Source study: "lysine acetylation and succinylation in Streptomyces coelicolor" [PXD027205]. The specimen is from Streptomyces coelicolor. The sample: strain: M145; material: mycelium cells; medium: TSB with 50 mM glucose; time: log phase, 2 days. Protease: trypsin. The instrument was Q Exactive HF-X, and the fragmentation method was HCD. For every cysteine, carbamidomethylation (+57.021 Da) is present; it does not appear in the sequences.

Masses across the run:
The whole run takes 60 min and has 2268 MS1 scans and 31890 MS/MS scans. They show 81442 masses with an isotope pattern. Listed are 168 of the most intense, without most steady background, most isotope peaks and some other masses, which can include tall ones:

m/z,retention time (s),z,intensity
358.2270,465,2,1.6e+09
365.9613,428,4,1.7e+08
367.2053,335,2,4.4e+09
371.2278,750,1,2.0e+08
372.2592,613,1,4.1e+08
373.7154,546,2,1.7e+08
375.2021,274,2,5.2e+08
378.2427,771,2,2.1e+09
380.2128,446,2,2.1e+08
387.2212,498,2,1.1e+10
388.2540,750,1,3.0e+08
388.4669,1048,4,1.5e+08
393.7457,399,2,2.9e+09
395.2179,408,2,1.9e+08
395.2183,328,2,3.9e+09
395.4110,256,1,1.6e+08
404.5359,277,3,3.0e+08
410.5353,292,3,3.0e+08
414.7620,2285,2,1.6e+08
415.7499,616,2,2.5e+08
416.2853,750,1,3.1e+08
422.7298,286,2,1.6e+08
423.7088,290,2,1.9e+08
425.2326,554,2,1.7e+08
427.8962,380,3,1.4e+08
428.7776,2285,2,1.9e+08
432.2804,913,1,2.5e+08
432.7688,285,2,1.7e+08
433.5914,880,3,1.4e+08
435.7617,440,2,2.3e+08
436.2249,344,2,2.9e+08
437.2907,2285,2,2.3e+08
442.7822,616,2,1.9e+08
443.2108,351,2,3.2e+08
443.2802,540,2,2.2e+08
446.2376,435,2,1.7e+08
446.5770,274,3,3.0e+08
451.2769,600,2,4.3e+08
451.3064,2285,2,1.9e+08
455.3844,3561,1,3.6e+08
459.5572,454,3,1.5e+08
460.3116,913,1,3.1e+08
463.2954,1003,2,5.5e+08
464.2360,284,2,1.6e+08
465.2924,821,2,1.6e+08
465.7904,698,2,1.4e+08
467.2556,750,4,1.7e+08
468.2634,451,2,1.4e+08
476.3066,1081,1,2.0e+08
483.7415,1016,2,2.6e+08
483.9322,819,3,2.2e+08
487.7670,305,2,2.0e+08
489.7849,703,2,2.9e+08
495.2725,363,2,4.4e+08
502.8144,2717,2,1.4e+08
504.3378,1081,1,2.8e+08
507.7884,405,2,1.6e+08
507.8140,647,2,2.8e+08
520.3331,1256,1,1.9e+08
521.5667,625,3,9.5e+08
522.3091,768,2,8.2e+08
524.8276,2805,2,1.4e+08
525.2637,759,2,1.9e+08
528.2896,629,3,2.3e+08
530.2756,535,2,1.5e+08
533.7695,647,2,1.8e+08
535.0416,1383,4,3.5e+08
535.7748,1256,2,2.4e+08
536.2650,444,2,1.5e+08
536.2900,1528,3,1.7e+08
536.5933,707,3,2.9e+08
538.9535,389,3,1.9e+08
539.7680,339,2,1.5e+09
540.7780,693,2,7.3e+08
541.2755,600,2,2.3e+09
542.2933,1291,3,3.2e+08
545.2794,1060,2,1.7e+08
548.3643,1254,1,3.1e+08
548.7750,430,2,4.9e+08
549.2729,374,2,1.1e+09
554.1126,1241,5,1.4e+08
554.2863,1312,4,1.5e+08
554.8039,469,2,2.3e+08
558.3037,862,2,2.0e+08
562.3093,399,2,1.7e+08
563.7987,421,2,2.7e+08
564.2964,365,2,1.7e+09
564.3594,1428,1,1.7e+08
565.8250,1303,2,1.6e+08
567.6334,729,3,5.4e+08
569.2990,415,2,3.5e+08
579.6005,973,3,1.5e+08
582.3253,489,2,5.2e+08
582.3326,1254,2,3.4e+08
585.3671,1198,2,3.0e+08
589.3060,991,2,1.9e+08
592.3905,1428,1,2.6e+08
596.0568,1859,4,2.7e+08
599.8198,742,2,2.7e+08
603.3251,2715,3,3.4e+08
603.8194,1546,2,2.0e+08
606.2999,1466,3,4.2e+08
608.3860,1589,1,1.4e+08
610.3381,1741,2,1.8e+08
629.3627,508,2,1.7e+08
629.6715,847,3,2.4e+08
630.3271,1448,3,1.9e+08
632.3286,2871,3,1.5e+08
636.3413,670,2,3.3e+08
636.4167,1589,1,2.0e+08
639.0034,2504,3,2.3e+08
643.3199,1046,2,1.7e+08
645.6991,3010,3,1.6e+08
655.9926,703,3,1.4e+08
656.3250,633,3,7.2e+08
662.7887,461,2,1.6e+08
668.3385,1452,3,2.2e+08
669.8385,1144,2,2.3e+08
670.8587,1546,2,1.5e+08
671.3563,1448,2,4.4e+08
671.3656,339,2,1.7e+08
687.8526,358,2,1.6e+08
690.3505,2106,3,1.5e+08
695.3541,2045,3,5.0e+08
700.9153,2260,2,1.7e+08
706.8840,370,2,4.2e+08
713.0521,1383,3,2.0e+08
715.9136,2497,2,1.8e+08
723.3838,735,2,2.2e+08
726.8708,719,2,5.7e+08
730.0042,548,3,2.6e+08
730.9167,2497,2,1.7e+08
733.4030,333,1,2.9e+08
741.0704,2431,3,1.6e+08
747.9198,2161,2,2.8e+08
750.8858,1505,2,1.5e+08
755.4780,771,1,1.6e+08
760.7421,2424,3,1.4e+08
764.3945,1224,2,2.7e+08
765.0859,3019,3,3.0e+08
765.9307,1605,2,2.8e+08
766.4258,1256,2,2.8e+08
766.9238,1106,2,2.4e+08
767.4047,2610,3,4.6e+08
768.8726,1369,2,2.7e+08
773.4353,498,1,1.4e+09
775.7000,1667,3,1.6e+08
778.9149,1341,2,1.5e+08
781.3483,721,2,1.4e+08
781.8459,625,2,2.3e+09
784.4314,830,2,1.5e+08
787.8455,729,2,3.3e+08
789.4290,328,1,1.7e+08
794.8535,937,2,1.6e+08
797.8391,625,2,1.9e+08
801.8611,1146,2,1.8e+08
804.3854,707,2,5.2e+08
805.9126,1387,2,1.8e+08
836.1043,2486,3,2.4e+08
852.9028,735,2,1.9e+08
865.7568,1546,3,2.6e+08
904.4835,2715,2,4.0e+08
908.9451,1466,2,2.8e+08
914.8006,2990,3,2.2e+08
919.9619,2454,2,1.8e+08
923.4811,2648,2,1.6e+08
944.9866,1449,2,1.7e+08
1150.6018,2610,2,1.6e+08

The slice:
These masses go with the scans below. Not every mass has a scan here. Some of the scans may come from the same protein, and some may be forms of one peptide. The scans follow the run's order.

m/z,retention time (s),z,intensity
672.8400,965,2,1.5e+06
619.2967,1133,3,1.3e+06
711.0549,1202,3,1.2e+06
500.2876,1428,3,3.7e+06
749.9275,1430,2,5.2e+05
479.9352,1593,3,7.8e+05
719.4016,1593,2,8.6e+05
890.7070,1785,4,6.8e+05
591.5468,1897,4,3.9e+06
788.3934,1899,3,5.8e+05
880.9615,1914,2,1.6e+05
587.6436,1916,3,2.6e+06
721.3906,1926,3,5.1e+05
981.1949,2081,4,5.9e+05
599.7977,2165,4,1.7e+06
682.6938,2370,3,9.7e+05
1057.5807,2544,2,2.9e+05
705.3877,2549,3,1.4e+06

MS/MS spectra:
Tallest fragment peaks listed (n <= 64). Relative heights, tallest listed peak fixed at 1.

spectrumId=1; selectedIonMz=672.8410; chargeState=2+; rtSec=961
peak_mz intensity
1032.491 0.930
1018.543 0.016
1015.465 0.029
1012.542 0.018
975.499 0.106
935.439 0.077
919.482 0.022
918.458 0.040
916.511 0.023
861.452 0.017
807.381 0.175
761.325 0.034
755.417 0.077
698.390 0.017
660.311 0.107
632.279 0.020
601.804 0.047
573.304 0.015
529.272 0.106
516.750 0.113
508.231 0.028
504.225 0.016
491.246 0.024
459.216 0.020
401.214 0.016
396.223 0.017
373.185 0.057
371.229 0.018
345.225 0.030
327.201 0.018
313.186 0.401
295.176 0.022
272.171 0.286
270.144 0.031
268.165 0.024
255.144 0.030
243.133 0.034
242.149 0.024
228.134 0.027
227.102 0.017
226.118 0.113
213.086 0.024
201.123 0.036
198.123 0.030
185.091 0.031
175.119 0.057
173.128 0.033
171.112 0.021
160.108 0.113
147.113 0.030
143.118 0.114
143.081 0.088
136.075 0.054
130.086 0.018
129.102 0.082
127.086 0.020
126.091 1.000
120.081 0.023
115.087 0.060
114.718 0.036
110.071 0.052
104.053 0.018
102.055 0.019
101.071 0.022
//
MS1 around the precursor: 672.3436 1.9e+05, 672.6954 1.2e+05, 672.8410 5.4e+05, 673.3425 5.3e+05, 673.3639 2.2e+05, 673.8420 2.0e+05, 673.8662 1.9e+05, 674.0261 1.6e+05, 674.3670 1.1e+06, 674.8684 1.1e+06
Sequence: AAK(+42.01)PQFMGAEPR
Assignment confidence: almost certain
Alternative assignments: -
Source protein: LysM domain-containing protein (SCO4247, Q9L0P4)
Peak identities:
m/z 101.071: immonium Q
m/z 102.055: immonium E
m/z 104.053: immonium M
m/z 115.087: a2
m/z 120.081: immonium F
m/z 126.091: immonium K(ac)-NH3
m/z 143.081: b2
m/z 143.118: immonium K(ac)
m/z 175.119: y1
m/z 198.123: int(PQ-CO)
m/z 226.118: int(PQ)
m/z 227.102: int(EP)
m/z 242.149: int(AK(+42.01))
m/z 255.144: y2-NH3
m/z 268.165: int(K(+42.01)P)
m/z 272.171: y2
m/z 295.176: b3-H2O
m/z 313.186: b3
m/z 373.185: int(PQF)
m/z 396.223: int(K(+42.01)PQ)
m/z 401.214: y3
m/z 459.216: y8-H2O 2+
m/z 504.225: int(PQFM)
m/z 508.231: y9-NH3 2+
m/z 516.750: y9 2+
m/z 529.272: y5
m/z 601.804: y10 2+
m/z 660.311: y6
m/z 807.381: y7
m/z 935.439: y8
m/z 1015.465: y9-NH3
m/z 1032.491: y9

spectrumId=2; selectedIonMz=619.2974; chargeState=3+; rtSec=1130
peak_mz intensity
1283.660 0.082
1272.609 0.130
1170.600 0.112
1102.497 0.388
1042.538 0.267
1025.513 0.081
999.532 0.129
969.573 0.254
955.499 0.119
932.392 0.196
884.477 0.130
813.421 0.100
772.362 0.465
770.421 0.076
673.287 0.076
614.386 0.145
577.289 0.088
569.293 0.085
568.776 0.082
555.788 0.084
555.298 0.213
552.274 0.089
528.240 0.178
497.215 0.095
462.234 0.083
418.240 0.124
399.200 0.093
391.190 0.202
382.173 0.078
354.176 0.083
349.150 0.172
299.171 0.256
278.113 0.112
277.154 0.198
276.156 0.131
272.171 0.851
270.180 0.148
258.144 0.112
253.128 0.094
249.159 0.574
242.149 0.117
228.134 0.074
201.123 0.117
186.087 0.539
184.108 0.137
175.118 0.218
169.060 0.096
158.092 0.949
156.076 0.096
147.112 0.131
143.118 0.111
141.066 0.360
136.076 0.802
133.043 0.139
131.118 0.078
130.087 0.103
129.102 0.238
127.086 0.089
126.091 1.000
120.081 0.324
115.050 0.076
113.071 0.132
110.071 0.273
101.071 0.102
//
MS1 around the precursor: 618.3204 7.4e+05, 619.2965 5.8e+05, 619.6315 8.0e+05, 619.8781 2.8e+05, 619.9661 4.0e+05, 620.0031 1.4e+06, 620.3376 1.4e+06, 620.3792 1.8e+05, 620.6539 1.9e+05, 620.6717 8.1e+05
Sequence: NAGGGNLK(+42.01)GLCPFHDEK
Assignment confidence: almost certain
Alternative assignments: -
Source protein: DNA primase (dnaG, Q9S1N4)
Peak identities:
m/z 110.071: immonium H
m/z 120.081: immonium F
m/z 126.091: immonium K(ac)-NH3
m/z 129.102: y1-H2O
m/z 130.087: y1-NH3
m/z 133.043: immonium C(cam)
m/z 143.118: immonium K(ac)
m/z 147.112: y1
m/z 158.092: a2
m/z 169.060: b2-NH3
m/z 186.087: b2
m/z 258.144: y2-H2O
m/z 276.156: y2
m/z 497.215: int(PFHD)
m/z 528.240: y4
m/z 772.362: y6
m/z 932.392: y7
m/z 1102.497: y9
m/z 1272.609: y10

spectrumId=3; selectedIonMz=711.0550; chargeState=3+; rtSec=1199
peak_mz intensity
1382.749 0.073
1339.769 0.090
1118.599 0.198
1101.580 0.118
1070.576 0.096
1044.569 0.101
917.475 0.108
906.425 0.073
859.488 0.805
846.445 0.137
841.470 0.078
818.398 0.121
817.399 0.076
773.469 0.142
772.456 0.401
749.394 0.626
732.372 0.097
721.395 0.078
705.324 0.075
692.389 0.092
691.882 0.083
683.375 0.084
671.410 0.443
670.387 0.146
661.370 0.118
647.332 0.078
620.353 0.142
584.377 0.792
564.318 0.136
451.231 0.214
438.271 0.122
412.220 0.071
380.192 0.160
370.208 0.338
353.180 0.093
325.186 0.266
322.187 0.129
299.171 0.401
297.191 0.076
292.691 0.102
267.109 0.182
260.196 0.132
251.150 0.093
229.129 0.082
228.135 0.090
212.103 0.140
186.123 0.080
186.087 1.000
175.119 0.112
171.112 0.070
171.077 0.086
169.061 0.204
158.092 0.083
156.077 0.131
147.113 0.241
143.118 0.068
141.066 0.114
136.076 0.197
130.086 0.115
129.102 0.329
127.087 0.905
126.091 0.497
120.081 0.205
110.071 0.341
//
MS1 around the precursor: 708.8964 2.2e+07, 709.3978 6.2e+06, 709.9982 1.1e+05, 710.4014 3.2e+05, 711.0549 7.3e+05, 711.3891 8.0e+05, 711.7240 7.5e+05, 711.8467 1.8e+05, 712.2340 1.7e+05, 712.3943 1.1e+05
Sequence: ANLAIHEPPTGK(+42.01)STSPGGLIK picked at isotope +1
Assignment confidence: almost certain
Alternative assignments: -
Source protein: LysM domain-containing protein (SCO4247, Q9L0P4)
Peak identities:
m/z 110.071: immonium H
m/z 126.091: immonium K(ac)-NH3
m/z 129.102: y1-H2O
m/z 130.086: y1-NH3
m/z 143.118: immonium K(ac)
m/z 147.113: y1
m/z 158.092: a2
m/z 169.061: b2-NH3
m/z 171.112: int(GL)
m/z 186.087: b2
m/z 212.103: int(PGG)
m/z 228.135: int(NL)
m/z 251.150: int(IH)
m/z 260.196: y2
m/z 267.109: int(HE)
m/z 292.691: y6 2+
m/z 299.171: b3
m/z 322.187: int(AIH)
m/z 325.186: int(PGGL)
m/z 353.180: b4-NH3
m/z 370.208: b4
m/z 380.192: int(IHE)
m/z 438.271: int(PGGLI)
m/z 451.231: int(AIHE)
m/z 584.377: y6
m/z 620.353: b6
m/z 671.410: y7
m/z 721.395: a7
m/z 732.372: b7-NH3
m/z 749.394: b7
m/z 772.456: y8
m/z 841.470: y9-H2O
m/z 846.445: b8
m/z 859.488: y9

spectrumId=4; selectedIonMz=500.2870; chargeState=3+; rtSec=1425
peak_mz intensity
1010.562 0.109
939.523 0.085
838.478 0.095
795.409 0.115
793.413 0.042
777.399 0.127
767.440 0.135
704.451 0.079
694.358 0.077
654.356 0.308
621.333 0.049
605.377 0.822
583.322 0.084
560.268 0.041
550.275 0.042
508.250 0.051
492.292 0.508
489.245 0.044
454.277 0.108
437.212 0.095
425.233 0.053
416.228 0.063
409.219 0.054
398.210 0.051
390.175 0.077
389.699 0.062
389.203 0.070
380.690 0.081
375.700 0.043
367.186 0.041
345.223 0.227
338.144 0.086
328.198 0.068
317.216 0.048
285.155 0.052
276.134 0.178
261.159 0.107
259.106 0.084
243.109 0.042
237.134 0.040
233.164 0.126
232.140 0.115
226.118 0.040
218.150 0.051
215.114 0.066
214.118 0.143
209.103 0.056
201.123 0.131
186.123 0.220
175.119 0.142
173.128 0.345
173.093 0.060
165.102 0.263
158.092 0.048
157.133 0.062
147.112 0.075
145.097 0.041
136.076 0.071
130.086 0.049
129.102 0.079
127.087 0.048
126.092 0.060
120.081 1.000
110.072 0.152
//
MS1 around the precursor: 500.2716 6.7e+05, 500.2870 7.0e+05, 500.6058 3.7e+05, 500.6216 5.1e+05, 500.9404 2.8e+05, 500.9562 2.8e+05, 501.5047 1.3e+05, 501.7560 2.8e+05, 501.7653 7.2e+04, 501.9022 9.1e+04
Sequence: SLAHK(+43.01)NTVLFLGR
Assignment confidence: highly likely
Alternative assignments: -
Source protein: Glutamine--fructose-6-phosphate aminotransferase [isomerizing] (glmS, O86781)
Peak identities:
m/z 110.072: immonium H
m/z 120.081: immonium F
m/z 158.092: y1-NH3
m/z 173.128: a2
m/z 175.119: y1
m/z 201.123: b2
m/z 209.103: int(AH)
m/z 215.114: y2-NH3
m/z 232.140: y2
m/z 233.164: int(LF-CO)
m/z 261.159: int(LF)
m/z 328.198: y3-NH3
m/z 345.223: y3
m/z 389.203: b7-H2O 2+
m/z 389.699: b7-NH3 2+
m/z 398.210: b7 2+
m/z 409.219: b4
m/z 492.292: y4
m/z 605.377: y5
m/z 654.356: b12-NH3 2+
m/z 694.358: b6
m/z 704.451: y6
m/z 777.399: b7-H2O
m/z 795.409: b7

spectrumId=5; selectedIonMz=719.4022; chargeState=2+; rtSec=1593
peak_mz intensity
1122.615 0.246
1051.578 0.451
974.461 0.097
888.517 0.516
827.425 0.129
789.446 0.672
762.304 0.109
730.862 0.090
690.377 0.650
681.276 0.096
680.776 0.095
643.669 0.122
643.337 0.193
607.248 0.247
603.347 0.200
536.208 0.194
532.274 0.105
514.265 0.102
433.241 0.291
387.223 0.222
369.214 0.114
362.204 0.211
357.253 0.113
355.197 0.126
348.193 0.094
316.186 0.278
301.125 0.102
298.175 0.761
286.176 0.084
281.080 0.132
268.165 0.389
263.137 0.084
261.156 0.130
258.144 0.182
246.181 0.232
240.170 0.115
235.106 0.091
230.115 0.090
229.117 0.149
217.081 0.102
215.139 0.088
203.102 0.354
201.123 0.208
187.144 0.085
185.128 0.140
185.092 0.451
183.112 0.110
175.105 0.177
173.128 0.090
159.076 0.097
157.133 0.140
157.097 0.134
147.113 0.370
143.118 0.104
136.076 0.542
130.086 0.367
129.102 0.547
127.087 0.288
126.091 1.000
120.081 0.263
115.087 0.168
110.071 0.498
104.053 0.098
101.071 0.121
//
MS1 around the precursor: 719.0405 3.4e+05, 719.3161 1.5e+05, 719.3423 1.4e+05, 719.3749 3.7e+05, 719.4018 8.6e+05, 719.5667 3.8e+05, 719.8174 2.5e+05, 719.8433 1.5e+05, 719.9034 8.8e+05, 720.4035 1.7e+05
Sequence: TTLAYVVSK(+42.01)ATNK
Assignment confidence: almost certain
Alternative assignments: -
Source protein: Replication-associated recombination protein A (SCO1506, Q9KXP4)
Peak identities:
m/z 126.091: immonium K(ac)-NH3
m/z 129.102: y1-H2O
m/z 130.086: y1-NH3
m/z 136.076: immonium Y
m/z 143.118: immonium K(ac)
m/z 147.113: y1
m/z 157.133: int(LA-CO)
m/z 175.105: a2
m/z 185.092: b2-H2O
m/z 185.128: int(LA)
m/z 187.144: int(TL-CO)
m/z 203.102: b2
m/z 215.139: int(TL)
m/z 235.106: int(AY)
m/z 258.144: int(SK(+42.01))
m/z 261.156: y2
m/z 263.137: int(YV)
m/z 268.165: int(TLA-H2O)
m/z 286.176: int(TLA)
m/z 298.175: b3-H2O
m/z 316.186: b3
m/z 348.193: int(LAY)
m/z 362.204: y3
m/z 369.214: b4-H2O
m/z 387.223: b4
m/z 433.241: y4
m/z 532.274: b5-H2O
m/z 603.347: y5
m/z 690.377: y6
m/z 789.446: y7
m/z 888.517: y8
m/z 1051.578: y9
m/z 1122.615: y10

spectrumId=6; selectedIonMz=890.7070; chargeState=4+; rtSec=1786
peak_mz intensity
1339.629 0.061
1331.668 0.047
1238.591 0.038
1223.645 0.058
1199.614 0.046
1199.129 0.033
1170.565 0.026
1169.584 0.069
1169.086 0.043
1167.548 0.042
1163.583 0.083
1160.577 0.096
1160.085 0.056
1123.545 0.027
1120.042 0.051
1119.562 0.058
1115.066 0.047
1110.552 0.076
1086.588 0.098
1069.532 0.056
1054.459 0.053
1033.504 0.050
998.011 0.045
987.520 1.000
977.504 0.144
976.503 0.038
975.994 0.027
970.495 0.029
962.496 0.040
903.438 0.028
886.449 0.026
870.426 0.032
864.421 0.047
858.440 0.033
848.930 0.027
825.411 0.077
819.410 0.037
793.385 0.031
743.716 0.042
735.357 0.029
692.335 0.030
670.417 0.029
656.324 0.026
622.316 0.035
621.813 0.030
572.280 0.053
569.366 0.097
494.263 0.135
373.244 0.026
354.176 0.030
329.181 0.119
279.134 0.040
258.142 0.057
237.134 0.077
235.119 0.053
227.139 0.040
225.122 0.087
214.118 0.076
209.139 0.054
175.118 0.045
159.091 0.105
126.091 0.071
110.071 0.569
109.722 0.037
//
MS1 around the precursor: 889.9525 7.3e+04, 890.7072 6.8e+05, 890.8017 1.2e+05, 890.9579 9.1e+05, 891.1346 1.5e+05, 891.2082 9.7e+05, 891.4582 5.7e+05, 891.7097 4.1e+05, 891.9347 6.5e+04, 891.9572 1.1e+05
Sequence: (+42.01)-TVNPTHTALWPAPHASGAVDATVHVPGSK(+42.01)SVTNR
Assignment confidence: highly likely
Alternative assignments: -
Source protein: 3-phosphoshikimate 1-carboxyvinyltransferase 1 (aroA1, Q9K4A7)
Peak identities:
m/z 110.071: immonium H
m/z 126.091: immonium K(ac)-NH3
m/z 159.091: immonium W
m/z 175.118: y1
m/z 209.139: int(VH-CO)
m/z 214.118: int(VN)
m/z 225.122: b2-H2O
m/z 235.119: int(PH)
m/z 237.134: int(VH)
m/z 258.142: int(SK(+42.01))
m/z 329.181: a3
m/z 494.263: y9 2+
m/z 621.813: b11-H2O 2+
m/z 622.316: b11-H2O 2+ iso1
m/z 692.335: b6
m/z 743.716: y22 3+
m/z 793.385: b7
m/z 825.411: b24 3+
m/z 858.440: b25 3+
m/z 864.421: b8
m/z 886.449: precursor-NH3 4+
m/z 962.496: y19 2+
m/z 970.495: y9-NH3
m/z 975.994: b19 2+
m/z 976.503: b19 2+ iso1
m/z 977.504: b9
m/z 987.520: y9
m/z 998.011: y20 2+
m/z 1033.504: b20 2+
m/z 1086.588: y10
m/z 1110.552: b22-H2O 2+
m/z 1115.066: y22 2+
m/z 1160.085: b23-H2O 2+
m/z 1160.577: b23-NH3 2+
m/z 1163.583: b10
m/z 1169.086: b23 2+
m/z 1169.584: b23 2+ iso1
m/z 1223.645: y11
m/z 1331.668: b12

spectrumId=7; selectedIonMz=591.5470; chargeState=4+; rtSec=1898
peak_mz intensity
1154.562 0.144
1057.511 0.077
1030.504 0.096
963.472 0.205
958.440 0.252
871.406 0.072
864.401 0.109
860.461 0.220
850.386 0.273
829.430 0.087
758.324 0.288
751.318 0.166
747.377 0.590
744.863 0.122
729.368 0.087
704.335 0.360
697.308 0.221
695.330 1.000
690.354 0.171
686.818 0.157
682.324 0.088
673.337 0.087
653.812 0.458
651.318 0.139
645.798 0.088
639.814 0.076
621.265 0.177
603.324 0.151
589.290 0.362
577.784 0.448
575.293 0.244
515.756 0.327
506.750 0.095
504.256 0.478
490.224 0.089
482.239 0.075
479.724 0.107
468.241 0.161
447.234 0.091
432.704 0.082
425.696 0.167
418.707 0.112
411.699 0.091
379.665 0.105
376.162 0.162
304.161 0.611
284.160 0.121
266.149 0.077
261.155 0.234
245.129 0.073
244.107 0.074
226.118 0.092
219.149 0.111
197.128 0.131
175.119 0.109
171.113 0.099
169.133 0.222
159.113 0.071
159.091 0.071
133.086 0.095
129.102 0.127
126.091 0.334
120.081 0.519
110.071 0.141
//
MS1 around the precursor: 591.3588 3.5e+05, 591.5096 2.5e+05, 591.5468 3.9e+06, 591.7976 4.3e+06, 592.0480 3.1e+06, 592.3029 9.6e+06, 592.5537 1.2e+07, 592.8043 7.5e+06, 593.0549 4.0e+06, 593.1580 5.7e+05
Sequence: VPAHCDK(+42.01)IVFPVSIHMADER
Assignment confidence: almost certain
Alternative assignments: -
Source protein: TerD domain-containing protein (SCO2367, Q9KY23)
Peak identities:
m/z 110.071: immonium H
m/z 120.081: immonium F
m/z 126.091: immonium K(ac)-NH3
m/z 169.133: a2
m/z 175.119: y1
m/z 197.128: b2
m/z 266.149: int(PVS-H2O)
m/z 284.160: int(PVS)
m/z 304.161: y2
m/z 379.665: y6 2+
m/z 425.696: b7 2+
m/z 479.724: y8 2+
m/z 482.239: b8 2+
m/z 490.224: y4
m/z 577.784: y10 2+
m/z 621.265: y5
m/z 651.318: y11 2+
m/z 751.318: int(PAHCDK(+42.01))
m/z 758.324: y6
m/z 850.386: b7
m/z 871.406: y7
m/z 958.440: y8
m/z 963.472: b8
m/z 1030.504: b18 2+
m/z 1057.511: y9
m/z 1154.562: y10

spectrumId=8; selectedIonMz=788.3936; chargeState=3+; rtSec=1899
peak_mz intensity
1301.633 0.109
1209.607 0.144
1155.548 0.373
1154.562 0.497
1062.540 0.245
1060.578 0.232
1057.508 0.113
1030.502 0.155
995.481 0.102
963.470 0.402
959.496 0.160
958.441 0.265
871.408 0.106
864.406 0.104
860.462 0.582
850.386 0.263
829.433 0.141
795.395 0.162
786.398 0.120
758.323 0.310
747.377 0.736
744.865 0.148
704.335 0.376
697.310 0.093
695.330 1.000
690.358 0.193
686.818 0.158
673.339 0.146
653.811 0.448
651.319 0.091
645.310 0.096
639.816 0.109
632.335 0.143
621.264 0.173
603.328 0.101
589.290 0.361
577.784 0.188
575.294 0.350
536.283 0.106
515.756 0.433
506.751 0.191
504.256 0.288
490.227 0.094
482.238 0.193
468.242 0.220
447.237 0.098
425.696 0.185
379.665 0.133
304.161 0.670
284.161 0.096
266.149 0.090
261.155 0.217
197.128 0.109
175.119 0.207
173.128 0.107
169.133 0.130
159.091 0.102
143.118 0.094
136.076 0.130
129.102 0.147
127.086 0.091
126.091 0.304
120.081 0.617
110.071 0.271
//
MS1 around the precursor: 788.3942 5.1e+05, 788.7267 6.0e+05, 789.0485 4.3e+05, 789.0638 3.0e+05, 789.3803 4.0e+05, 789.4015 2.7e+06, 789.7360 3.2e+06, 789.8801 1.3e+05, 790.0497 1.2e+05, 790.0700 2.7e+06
The same neutral mass as scan 7, in a different charge state and at about the same time. Recurring here: that scan's y6, y6 2+, y7, y8, y9, y10, y10 2+ and y11 2+.
Sequence: VPAHCDK(+42.01)IVFPVSIHMADER
Assignment confidence: almost certain
Alternative assignments: -
Source protein: TerD domain-containing protein (SCO2367, Q9KY23)
Peak identities:
m/z 110.071: immonium H
m/z 120.081: immonium F
m/z 126.091: immonium K(ac)-NH3
m/z 143.118: immonium K(ac)
m/z 169.133: a2
m/z 175.119: y1
m/z 197.128: b2
m/z 266.149: int(PVS-H2O)
m/z 284.161: int(PVS)
m/z 304.161: y2
m/z 379.665: y6 2+
m/z 425.696: b7 2+
m/z 482.238: b8 2+
m/z 490.227: y4
m/z 577.784: y10 2+
m/z 621.264: y5
m/z 651.319: y11 2+
m/z 758.323: y6
m/z 850.386: b7
m/z 871.408: y7
m/z 958.441: y8
m/z 963.470: b8
m/z 1030.502: b18 2+
m/z 1057.508: y9
m/z 1062.540: b9
m/z 1154.562: y10
m/z 1209.607: b10
m/z 1301.633: y11

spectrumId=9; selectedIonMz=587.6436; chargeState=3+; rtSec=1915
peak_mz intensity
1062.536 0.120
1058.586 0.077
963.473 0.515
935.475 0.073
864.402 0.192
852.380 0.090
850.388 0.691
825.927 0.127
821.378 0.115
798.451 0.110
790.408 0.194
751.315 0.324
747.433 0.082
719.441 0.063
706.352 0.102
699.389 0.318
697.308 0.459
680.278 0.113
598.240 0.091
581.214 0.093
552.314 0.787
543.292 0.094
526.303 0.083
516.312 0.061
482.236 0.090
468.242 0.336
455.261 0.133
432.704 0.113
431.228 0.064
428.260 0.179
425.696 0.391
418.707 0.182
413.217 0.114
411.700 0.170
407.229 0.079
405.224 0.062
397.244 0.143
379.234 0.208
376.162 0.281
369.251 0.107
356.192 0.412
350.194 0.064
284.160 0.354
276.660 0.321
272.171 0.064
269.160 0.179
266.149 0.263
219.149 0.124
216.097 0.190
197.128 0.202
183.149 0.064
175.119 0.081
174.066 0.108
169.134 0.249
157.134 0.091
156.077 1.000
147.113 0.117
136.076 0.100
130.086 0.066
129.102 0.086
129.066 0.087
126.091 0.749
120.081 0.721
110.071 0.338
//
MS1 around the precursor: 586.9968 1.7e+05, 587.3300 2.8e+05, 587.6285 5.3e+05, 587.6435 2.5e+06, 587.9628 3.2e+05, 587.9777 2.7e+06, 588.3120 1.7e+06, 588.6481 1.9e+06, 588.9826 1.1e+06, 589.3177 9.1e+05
Relative to scan 7, this peptide measures about 602.25 Da lighter. Shared peaks include that scan's b2, b7, b7 2+, b8 and b8 2+. Shifted by that mass: that scan's y6 to 156.077 (y1 here), y7 to 269.160 (y2 here), y8 to 356.192 (y3 here), y9 to 455.261 (y4 here), y10 to 552.314 (y5 here).
Sequence: VPAHCDK(+42.01)IVFPVSIH
Assignment confidence: almost certain
Alternative assignments: -
Source protein: TerD domain-containing protein (SCO2367, Q9KY23)
Peak identities:
m/z 110.071: immonium H
m/z 120.081: immonium F
m/z 126.091: immonium K(ac)-NH3
m/z 156.077: y1
m/z 169.134: a2
m/z 197.128: b2
m/z 266.149: int(PVS-H2O)
m/z 269.160: y2
m/z 276.660: y5 2+
m/z 284.160: int(PVS)
m/z 350.194: y6 2+
m/z 356.192: y3
m/z 397.244: int(PVSI)
m/z 405.224: b4
m/z 425.696: b7 2+
m/z 431.228: int(FPVS)
m/z 455.261: y4
m/z 482.236: b8 2+
m/z 552.314: y5
m/z 581.214: int(PAHCD)
m/z 680.278: b6
m/z 751.315: int(PAHCDK(+42.01))
m/z 798.451: y7
m/z 850.388: b7
m/z 935.475: a8
m/z 963.473: b8
m/z 1062.536: b9

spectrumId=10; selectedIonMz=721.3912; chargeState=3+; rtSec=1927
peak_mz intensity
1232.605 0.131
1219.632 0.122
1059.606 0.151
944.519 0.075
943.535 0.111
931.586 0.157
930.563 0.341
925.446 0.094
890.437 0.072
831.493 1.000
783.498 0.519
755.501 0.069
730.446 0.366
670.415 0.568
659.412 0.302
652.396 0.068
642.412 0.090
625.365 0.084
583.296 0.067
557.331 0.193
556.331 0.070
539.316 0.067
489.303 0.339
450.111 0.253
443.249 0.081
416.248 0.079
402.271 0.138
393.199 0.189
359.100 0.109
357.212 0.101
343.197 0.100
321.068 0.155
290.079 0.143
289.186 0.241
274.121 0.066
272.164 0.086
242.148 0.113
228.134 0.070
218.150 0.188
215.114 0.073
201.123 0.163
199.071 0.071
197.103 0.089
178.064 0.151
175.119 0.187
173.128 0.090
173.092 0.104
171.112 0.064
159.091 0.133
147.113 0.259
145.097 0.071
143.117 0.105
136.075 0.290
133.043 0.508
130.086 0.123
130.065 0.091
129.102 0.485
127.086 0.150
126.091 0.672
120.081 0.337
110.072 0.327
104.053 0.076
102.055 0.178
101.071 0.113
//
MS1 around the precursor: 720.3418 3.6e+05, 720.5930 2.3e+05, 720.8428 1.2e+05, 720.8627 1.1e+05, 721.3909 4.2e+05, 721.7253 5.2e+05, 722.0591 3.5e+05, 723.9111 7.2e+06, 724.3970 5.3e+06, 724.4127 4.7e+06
Sequence: KVESLLICCEVTAK(+42.01)SLAAK
Assignment confidence: almost certain
Alternative assignments: -
Source protein: LysM domain-containing protein (SCO4247, Q9L0P4)
Peak identities:
m/z 102.055: immonium E
m/z 126.091: immonium K(ac)-NH3
m/z 129.102: y1-H2O
m/z 130.086: y1-NH3
m/z 133.043: immonium C(cam)
m/z 143.117: immonium K(ac)
m/z 145.097: y3 2+
m/z 147.113: y1
m/z 173.092: int(TA)
m/z 201.123: y2-NH3
m/z 218.150: y2
m/z 242.148: int(AK(+42.01))
m/z 272.164: y3-NH3
m/z 274.121: int(IC)
m/z 289.186: y3
m/z 290.079: int(CE)
m/z 321.068: int(CC)
m/z 343.197: int(TAK(+42.01))
m/z 357.212: b3
m/z 402.271: y4
m/z 416.248: y8 2+
m/z 443.249: int(ESLL)
m/z 450.111: int(CCE)
m/z 489.303: y5
m/z 539.316: b5-H2O
m/z 557.331: b5
m/z 652.396: b6-H2O
m/z 659.412: y6
m/z 670.415: b6
m/z 730.446: y7
m/z 755.501: a7
m/z 783.498: b7
m/z 831.493: y8
m/z 930.563: y9
m/z 943.535: b8
m/z 1059.606: y10
m/z 1219.632: y11
m/z 1232.605: b10

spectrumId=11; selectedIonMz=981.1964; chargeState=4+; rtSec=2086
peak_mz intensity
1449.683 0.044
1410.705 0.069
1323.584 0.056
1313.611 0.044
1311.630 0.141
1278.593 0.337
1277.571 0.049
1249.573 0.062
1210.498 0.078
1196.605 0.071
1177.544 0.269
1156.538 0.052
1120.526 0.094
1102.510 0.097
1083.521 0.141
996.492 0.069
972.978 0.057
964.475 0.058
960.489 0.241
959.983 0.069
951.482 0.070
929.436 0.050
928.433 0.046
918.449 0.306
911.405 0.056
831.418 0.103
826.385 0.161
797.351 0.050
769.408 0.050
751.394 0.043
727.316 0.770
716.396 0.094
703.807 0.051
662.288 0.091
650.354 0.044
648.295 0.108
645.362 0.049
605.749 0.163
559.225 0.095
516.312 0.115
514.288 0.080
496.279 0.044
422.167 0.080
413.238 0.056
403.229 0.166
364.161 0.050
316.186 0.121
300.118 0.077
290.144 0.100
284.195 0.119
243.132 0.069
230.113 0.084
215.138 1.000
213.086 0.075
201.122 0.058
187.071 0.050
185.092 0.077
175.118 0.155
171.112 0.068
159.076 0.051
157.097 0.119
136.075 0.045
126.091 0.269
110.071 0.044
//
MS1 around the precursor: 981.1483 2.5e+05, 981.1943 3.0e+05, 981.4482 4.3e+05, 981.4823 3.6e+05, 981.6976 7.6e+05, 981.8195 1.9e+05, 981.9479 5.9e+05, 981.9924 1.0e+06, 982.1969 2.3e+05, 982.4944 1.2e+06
Sequence: SPDGSIEHTGDNLTGEGDGDDESLLVDLSK(+42.01)VPAHCDK
Assignment confidence: highly likely
Alternative assignments: -
Source protein: TerD domain-containing protein (SCO2367, Q9KY23)
Peak identities:
m/z 110.071: immonium H
m/z 126.091: immonium K(ac)-NH3
m/z 157.097: a2
m/z 185.092: b2
m/z 300.118: b3
m/z 364.161: y6 2+
m/z 422.167: y3
m/z 559.225: y4
m/z 605.749: b12 2+
m/z 662.288: b13 2+
m/z 703.807: b14-H2O 2+
m/z 727.316: y6
m/z 826.385: y7
m/z 918.449: y16-NH3 2+
m/z 996.492: y8
m/z 1083.521: y9
m/z 1156.538: y21 2+
m/z 1196.605: y10
m/z 1210.498: b12
m/z 1249.573: y23 2+
m/z 1311.630: y11
m/z 1323.584: b13
m/z 1410.705: y12

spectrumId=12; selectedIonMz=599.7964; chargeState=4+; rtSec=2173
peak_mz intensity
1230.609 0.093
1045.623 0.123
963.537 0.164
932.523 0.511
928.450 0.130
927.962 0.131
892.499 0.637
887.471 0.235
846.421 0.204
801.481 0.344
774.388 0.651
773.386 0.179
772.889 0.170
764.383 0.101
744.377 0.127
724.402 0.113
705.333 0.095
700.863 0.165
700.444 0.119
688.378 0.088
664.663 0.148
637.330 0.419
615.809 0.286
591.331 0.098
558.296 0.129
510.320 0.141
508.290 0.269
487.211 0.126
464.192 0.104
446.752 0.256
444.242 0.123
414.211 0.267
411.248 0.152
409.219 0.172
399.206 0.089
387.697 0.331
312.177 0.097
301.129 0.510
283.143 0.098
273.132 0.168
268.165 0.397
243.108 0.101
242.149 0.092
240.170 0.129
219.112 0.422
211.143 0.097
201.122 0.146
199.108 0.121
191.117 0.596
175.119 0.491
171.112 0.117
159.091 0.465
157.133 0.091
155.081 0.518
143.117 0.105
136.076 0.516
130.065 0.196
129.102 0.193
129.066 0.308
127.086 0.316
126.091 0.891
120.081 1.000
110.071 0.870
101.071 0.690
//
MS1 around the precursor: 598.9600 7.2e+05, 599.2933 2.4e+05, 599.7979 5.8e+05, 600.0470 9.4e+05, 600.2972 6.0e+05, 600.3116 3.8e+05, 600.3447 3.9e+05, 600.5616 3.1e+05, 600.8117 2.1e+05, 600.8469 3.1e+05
Sequence: GALYHYFGSK(+42.01)DDLLHEVYAR
Assignment confidence: almost certain
Alternative assignments: -
Source protein: TetR transcriptional regulator (SCO1691, Q9S261)
Peak identities:
m/z 101.071: a2
m/z 110.071: immonium H
m/z 120.081: immonium F
m/z 126.091: immonium K(ac)-NH3
m/z 129.066: b2
m/z 136.076: immonium Y
m/z 143.117: immonium K(ac)
m/z 175.119: y1
m/z 242.149: b3
m/z 273.132: int(YH-CO)
m/z 301.129: int(YH)
m/z 387.697: y6 2+
m/z 409.219: y3
m/z 414.211: int(LYH)
m/z 444.242: y7 2+
m/z 464.192: int(YHY)
m/z 508.290: y4
m/z 558.296: y9 2+
m/z 615.809: y10 2+
m/z 637.330: y5
m/z 664.663: y16 3+
m/z 700.863: y11 2+
m/z 705.333: b6
m/z 744.377: y12 2+
m/z 764.383: y13-NH3 2+
m/z 772.889: y13 2+
m/z 773.386: y13 2+ iso1
m/z 774.388: y6
m/z 846.421: y14 2+
m/z 887.471: y7
m/z 927.962: y15 2+
m/z 1230.609: y10

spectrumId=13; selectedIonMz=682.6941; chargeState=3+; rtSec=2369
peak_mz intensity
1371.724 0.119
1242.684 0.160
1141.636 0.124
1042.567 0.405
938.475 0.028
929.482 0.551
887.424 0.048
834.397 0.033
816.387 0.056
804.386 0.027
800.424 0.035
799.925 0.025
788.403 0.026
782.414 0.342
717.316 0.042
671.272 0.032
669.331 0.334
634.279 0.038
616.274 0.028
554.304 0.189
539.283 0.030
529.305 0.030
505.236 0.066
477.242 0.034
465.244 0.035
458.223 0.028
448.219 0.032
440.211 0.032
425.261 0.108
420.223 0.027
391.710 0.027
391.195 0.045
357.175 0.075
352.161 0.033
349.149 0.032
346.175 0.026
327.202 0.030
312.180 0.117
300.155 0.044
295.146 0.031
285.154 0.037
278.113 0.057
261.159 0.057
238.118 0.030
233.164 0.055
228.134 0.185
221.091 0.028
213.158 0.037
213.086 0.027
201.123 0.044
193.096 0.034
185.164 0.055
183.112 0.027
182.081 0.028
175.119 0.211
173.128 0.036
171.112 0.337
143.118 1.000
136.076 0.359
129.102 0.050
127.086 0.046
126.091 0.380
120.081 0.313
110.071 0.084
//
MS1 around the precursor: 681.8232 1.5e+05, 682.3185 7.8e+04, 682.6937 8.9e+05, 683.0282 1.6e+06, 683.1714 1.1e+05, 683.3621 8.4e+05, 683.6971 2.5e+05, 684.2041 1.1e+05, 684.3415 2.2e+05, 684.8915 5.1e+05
Sequence: AVGGYGK(+42.01)ETVLFLDEIHR
Assignment confidence: almost certain
Alternative assignments: -
Source protein: Replication-associated recombination protein A (SCO1506, Q9KXP4)
Peak identities:
m/z 110.071: immonium H
m/z 120.081: immonium F
m/z 126.091: immonium K(ac)-NH3
m/z 136.076: immonium Y
m/z 143.118: a2
m/z 171.112: b2
m/z 173.128: int(TV-CO)
m/z 175.119: y1
m/z 183.112: int(TV-H2O)
m/z 185.164: int(VL-CO)
m/z 193.096: int(GY-CO)
m/z 201.123: int(TV)
m/z 213.158: int(VL)
m/z 221.091: int(GY)
m/z 228.134: b3
m/z 233.164: int(LF-CO)
m/z 261.159: int(LF)
m/z 278.113: int(GGY)
m/z 285.154: b4
m/z 300.155: int(K(+42.01)E)
m/z 312.180: y2
m/z 357.175: int(GK(+42.01)E)
m/z 391.195: int(YGK(+42.01))
m/z 391.710: y6 2+
m/z 420.223: a5
m/z 425.261: y3
m/z 448.219: b5
m/z 458.223: int(GK(+42.01)ET)
m/z 465.244: y7 2+
m/z 477.242: a6
m/z 505.236: b6
m/z 554.304: y4
m/z 669.331: y5
m/z 782.414: y6
m/z 799.925: y13 2+
m/z 800.424: y13 2+ iso1
m/z 804.386: b8
m/z 887.424: b9-H2O
m/z 929.482: y7
m/z 938.475: y16 2+
m/z 1042.567: y8
m/z 1141.636: y9
m/z 1242.684: y10
m/z 1371.724: y11

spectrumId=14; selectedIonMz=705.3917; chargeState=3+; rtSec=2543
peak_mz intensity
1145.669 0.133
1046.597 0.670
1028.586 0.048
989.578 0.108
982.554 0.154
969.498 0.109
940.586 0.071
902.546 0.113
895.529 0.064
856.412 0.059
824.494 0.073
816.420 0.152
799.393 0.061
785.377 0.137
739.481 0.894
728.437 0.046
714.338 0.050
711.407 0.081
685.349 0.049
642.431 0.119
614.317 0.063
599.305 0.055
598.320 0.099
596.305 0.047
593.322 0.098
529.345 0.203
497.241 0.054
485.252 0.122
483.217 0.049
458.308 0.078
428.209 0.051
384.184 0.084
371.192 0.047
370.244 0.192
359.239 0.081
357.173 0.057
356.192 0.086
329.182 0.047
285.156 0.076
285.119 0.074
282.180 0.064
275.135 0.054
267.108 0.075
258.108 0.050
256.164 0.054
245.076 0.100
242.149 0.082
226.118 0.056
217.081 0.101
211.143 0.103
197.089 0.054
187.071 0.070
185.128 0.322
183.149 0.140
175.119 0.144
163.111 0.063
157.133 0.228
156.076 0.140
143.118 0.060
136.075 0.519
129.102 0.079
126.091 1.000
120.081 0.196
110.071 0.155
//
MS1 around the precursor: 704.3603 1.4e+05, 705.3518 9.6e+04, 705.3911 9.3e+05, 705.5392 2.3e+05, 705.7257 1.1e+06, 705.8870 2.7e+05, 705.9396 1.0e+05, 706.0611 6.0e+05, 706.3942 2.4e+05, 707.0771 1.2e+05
Sequence: IAADGSVANK(+42.01)VGSYPLAVLAR
Assignment confidence: almost certain
Alternative assignments: -
Source protein: Methylthioribose-1-phosphate isomerase (mtnA, Q9KYW7)
Peak identities:
m/z 126.091: immonium K(ac)-NH3
m/z 136.075: immonium Y
m/z 143.118: immonium K(ac)
m/z 157.133: a2
m/z 175.119: y1
m/z 183.149: int(PL-CO)
m/z 185.128: b2
m/z 187.071: int(AD)
m/z 211.143: int(PL)
m/z 256.164: b3
m/z 258.108: int(AAD)
m/z 282.180: int(PLA)
m/z 285.156: int(NK(+42.01))
m/z 356.192: int(ANK(+42.01))
m/z 359.239: y3
m/z 370.244: y7 2+
m/z 371.192: b4
m/z 428.209: b5
m/z 458.308: y4
m/z 485.252: b10 2+
m/z 529.345: y5
m/z 596.305: b7-H2O
m/z 614.317: b7
m/z 642.431: y6
m/z 685.349: b8
m/z 739.481: y7
m/z 799.393: b9
m/z 902.546: y8
m/z 969.498: b10
m/z 989.578: y9
m/z 1028.586: y10-H2O
m/z 1046.597: y10
m/z 1145.669: y11

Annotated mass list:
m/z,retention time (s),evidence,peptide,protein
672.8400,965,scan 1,AAK(+42.01)PQFMGAEPR,LysM domain-containing protein (Q9L0P4)
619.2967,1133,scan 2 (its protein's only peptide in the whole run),NAGGGNLK(+42.01)GLCPFHDEK,dnaG (rests on one peptide)
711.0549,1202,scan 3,ANLAIHEPPTGK(+42.01)STSPGGLIK picked at isotope +1,LysM domain-containing protein (Q9L0P4)
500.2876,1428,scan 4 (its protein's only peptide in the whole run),SLAHK(+43.01)NTVLFLGR,glmS (rests on one peptide)
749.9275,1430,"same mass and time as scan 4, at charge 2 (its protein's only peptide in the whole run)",SLAHK(+43.01)NTVLFLGR,glmS (rests on one peptide)
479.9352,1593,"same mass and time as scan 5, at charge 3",TTLAYVVSK(+42.01)ATNK,Replication-associated recombination protein A (Q9KXP4)
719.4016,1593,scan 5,TTLAYVVSK(+42.01)ATNK,Replication-associated recombination protein A (Q9KXP4)
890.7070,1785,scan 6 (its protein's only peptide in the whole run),(+42.01)-TVNPTHTALWPAPHASGAVDATVHVPGSK(+42.01)SVTNR,aroA1 (rests on one peptide)
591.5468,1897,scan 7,VPAHCDK(+42.01)IVFPVSIHMADER,TerD domain-containing protein (Q9KY23)
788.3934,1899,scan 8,VPAHCDK(+42.01)IVFPVSIHMADER,TerD domain-containing protein (Q9KY23)
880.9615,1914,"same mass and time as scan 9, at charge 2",VPAHCDK(+42.01)IVFPVSIH,TerD domain-containing protein (Q9KY23)
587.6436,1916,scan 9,VPAHCDK(+42.01)IVFPVSIH,TerD domain-containing protein (Q9KY23)
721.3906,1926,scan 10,KVESLLICCEVTAK(+42.01)SLAAK,LysM domain-containing protein (Q9L0P4)
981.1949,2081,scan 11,SPDGSIEHTGDNLTGEGDGDDESLLVDLSK(+42.01)VPAHCDK,TerD domain-containing protein (Q9KY23)
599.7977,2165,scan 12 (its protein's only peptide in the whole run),GALYHYFGSK(+42.01)DDLLHEVYAR,TetR transcriptional regulator (Q9S261) (rests on one peptide)
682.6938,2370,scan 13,AVGGYGK(+42.01)ETVLFLDEIHR,Replication-associated recombination protein A (Q9KXP4)
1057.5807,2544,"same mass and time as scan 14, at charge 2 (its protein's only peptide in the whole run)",IAADGSVANK(+42.01)VGSYPLAVLAR,mtnA (rests on one peptide)
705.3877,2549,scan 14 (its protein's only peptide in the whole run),IAADGSVANK(+42.01)VGSYPLAVLAR,mtnA (rests on one peptide)

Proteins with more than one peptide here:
- Scans 1, 3 and 10: 3 peptides of LysM domain-containing protein (SCO4247, Q9L0P4). These scans cover residues 15-35, 65-76 and 98-116 of its 240 residues.
- Scans 5 and 13: 2 peptides of Replication-associated recombination protein A (SCO1506, Q9KXP4). These scans cover residues 76-88 and 113-130 of its 451 residues.
- Scans 7, 8, 9 and 11: 3 peptides of TerD domain-containing protein (SCO2367, Q9KY23). These scans cover residues 67-116 of its 191 residues.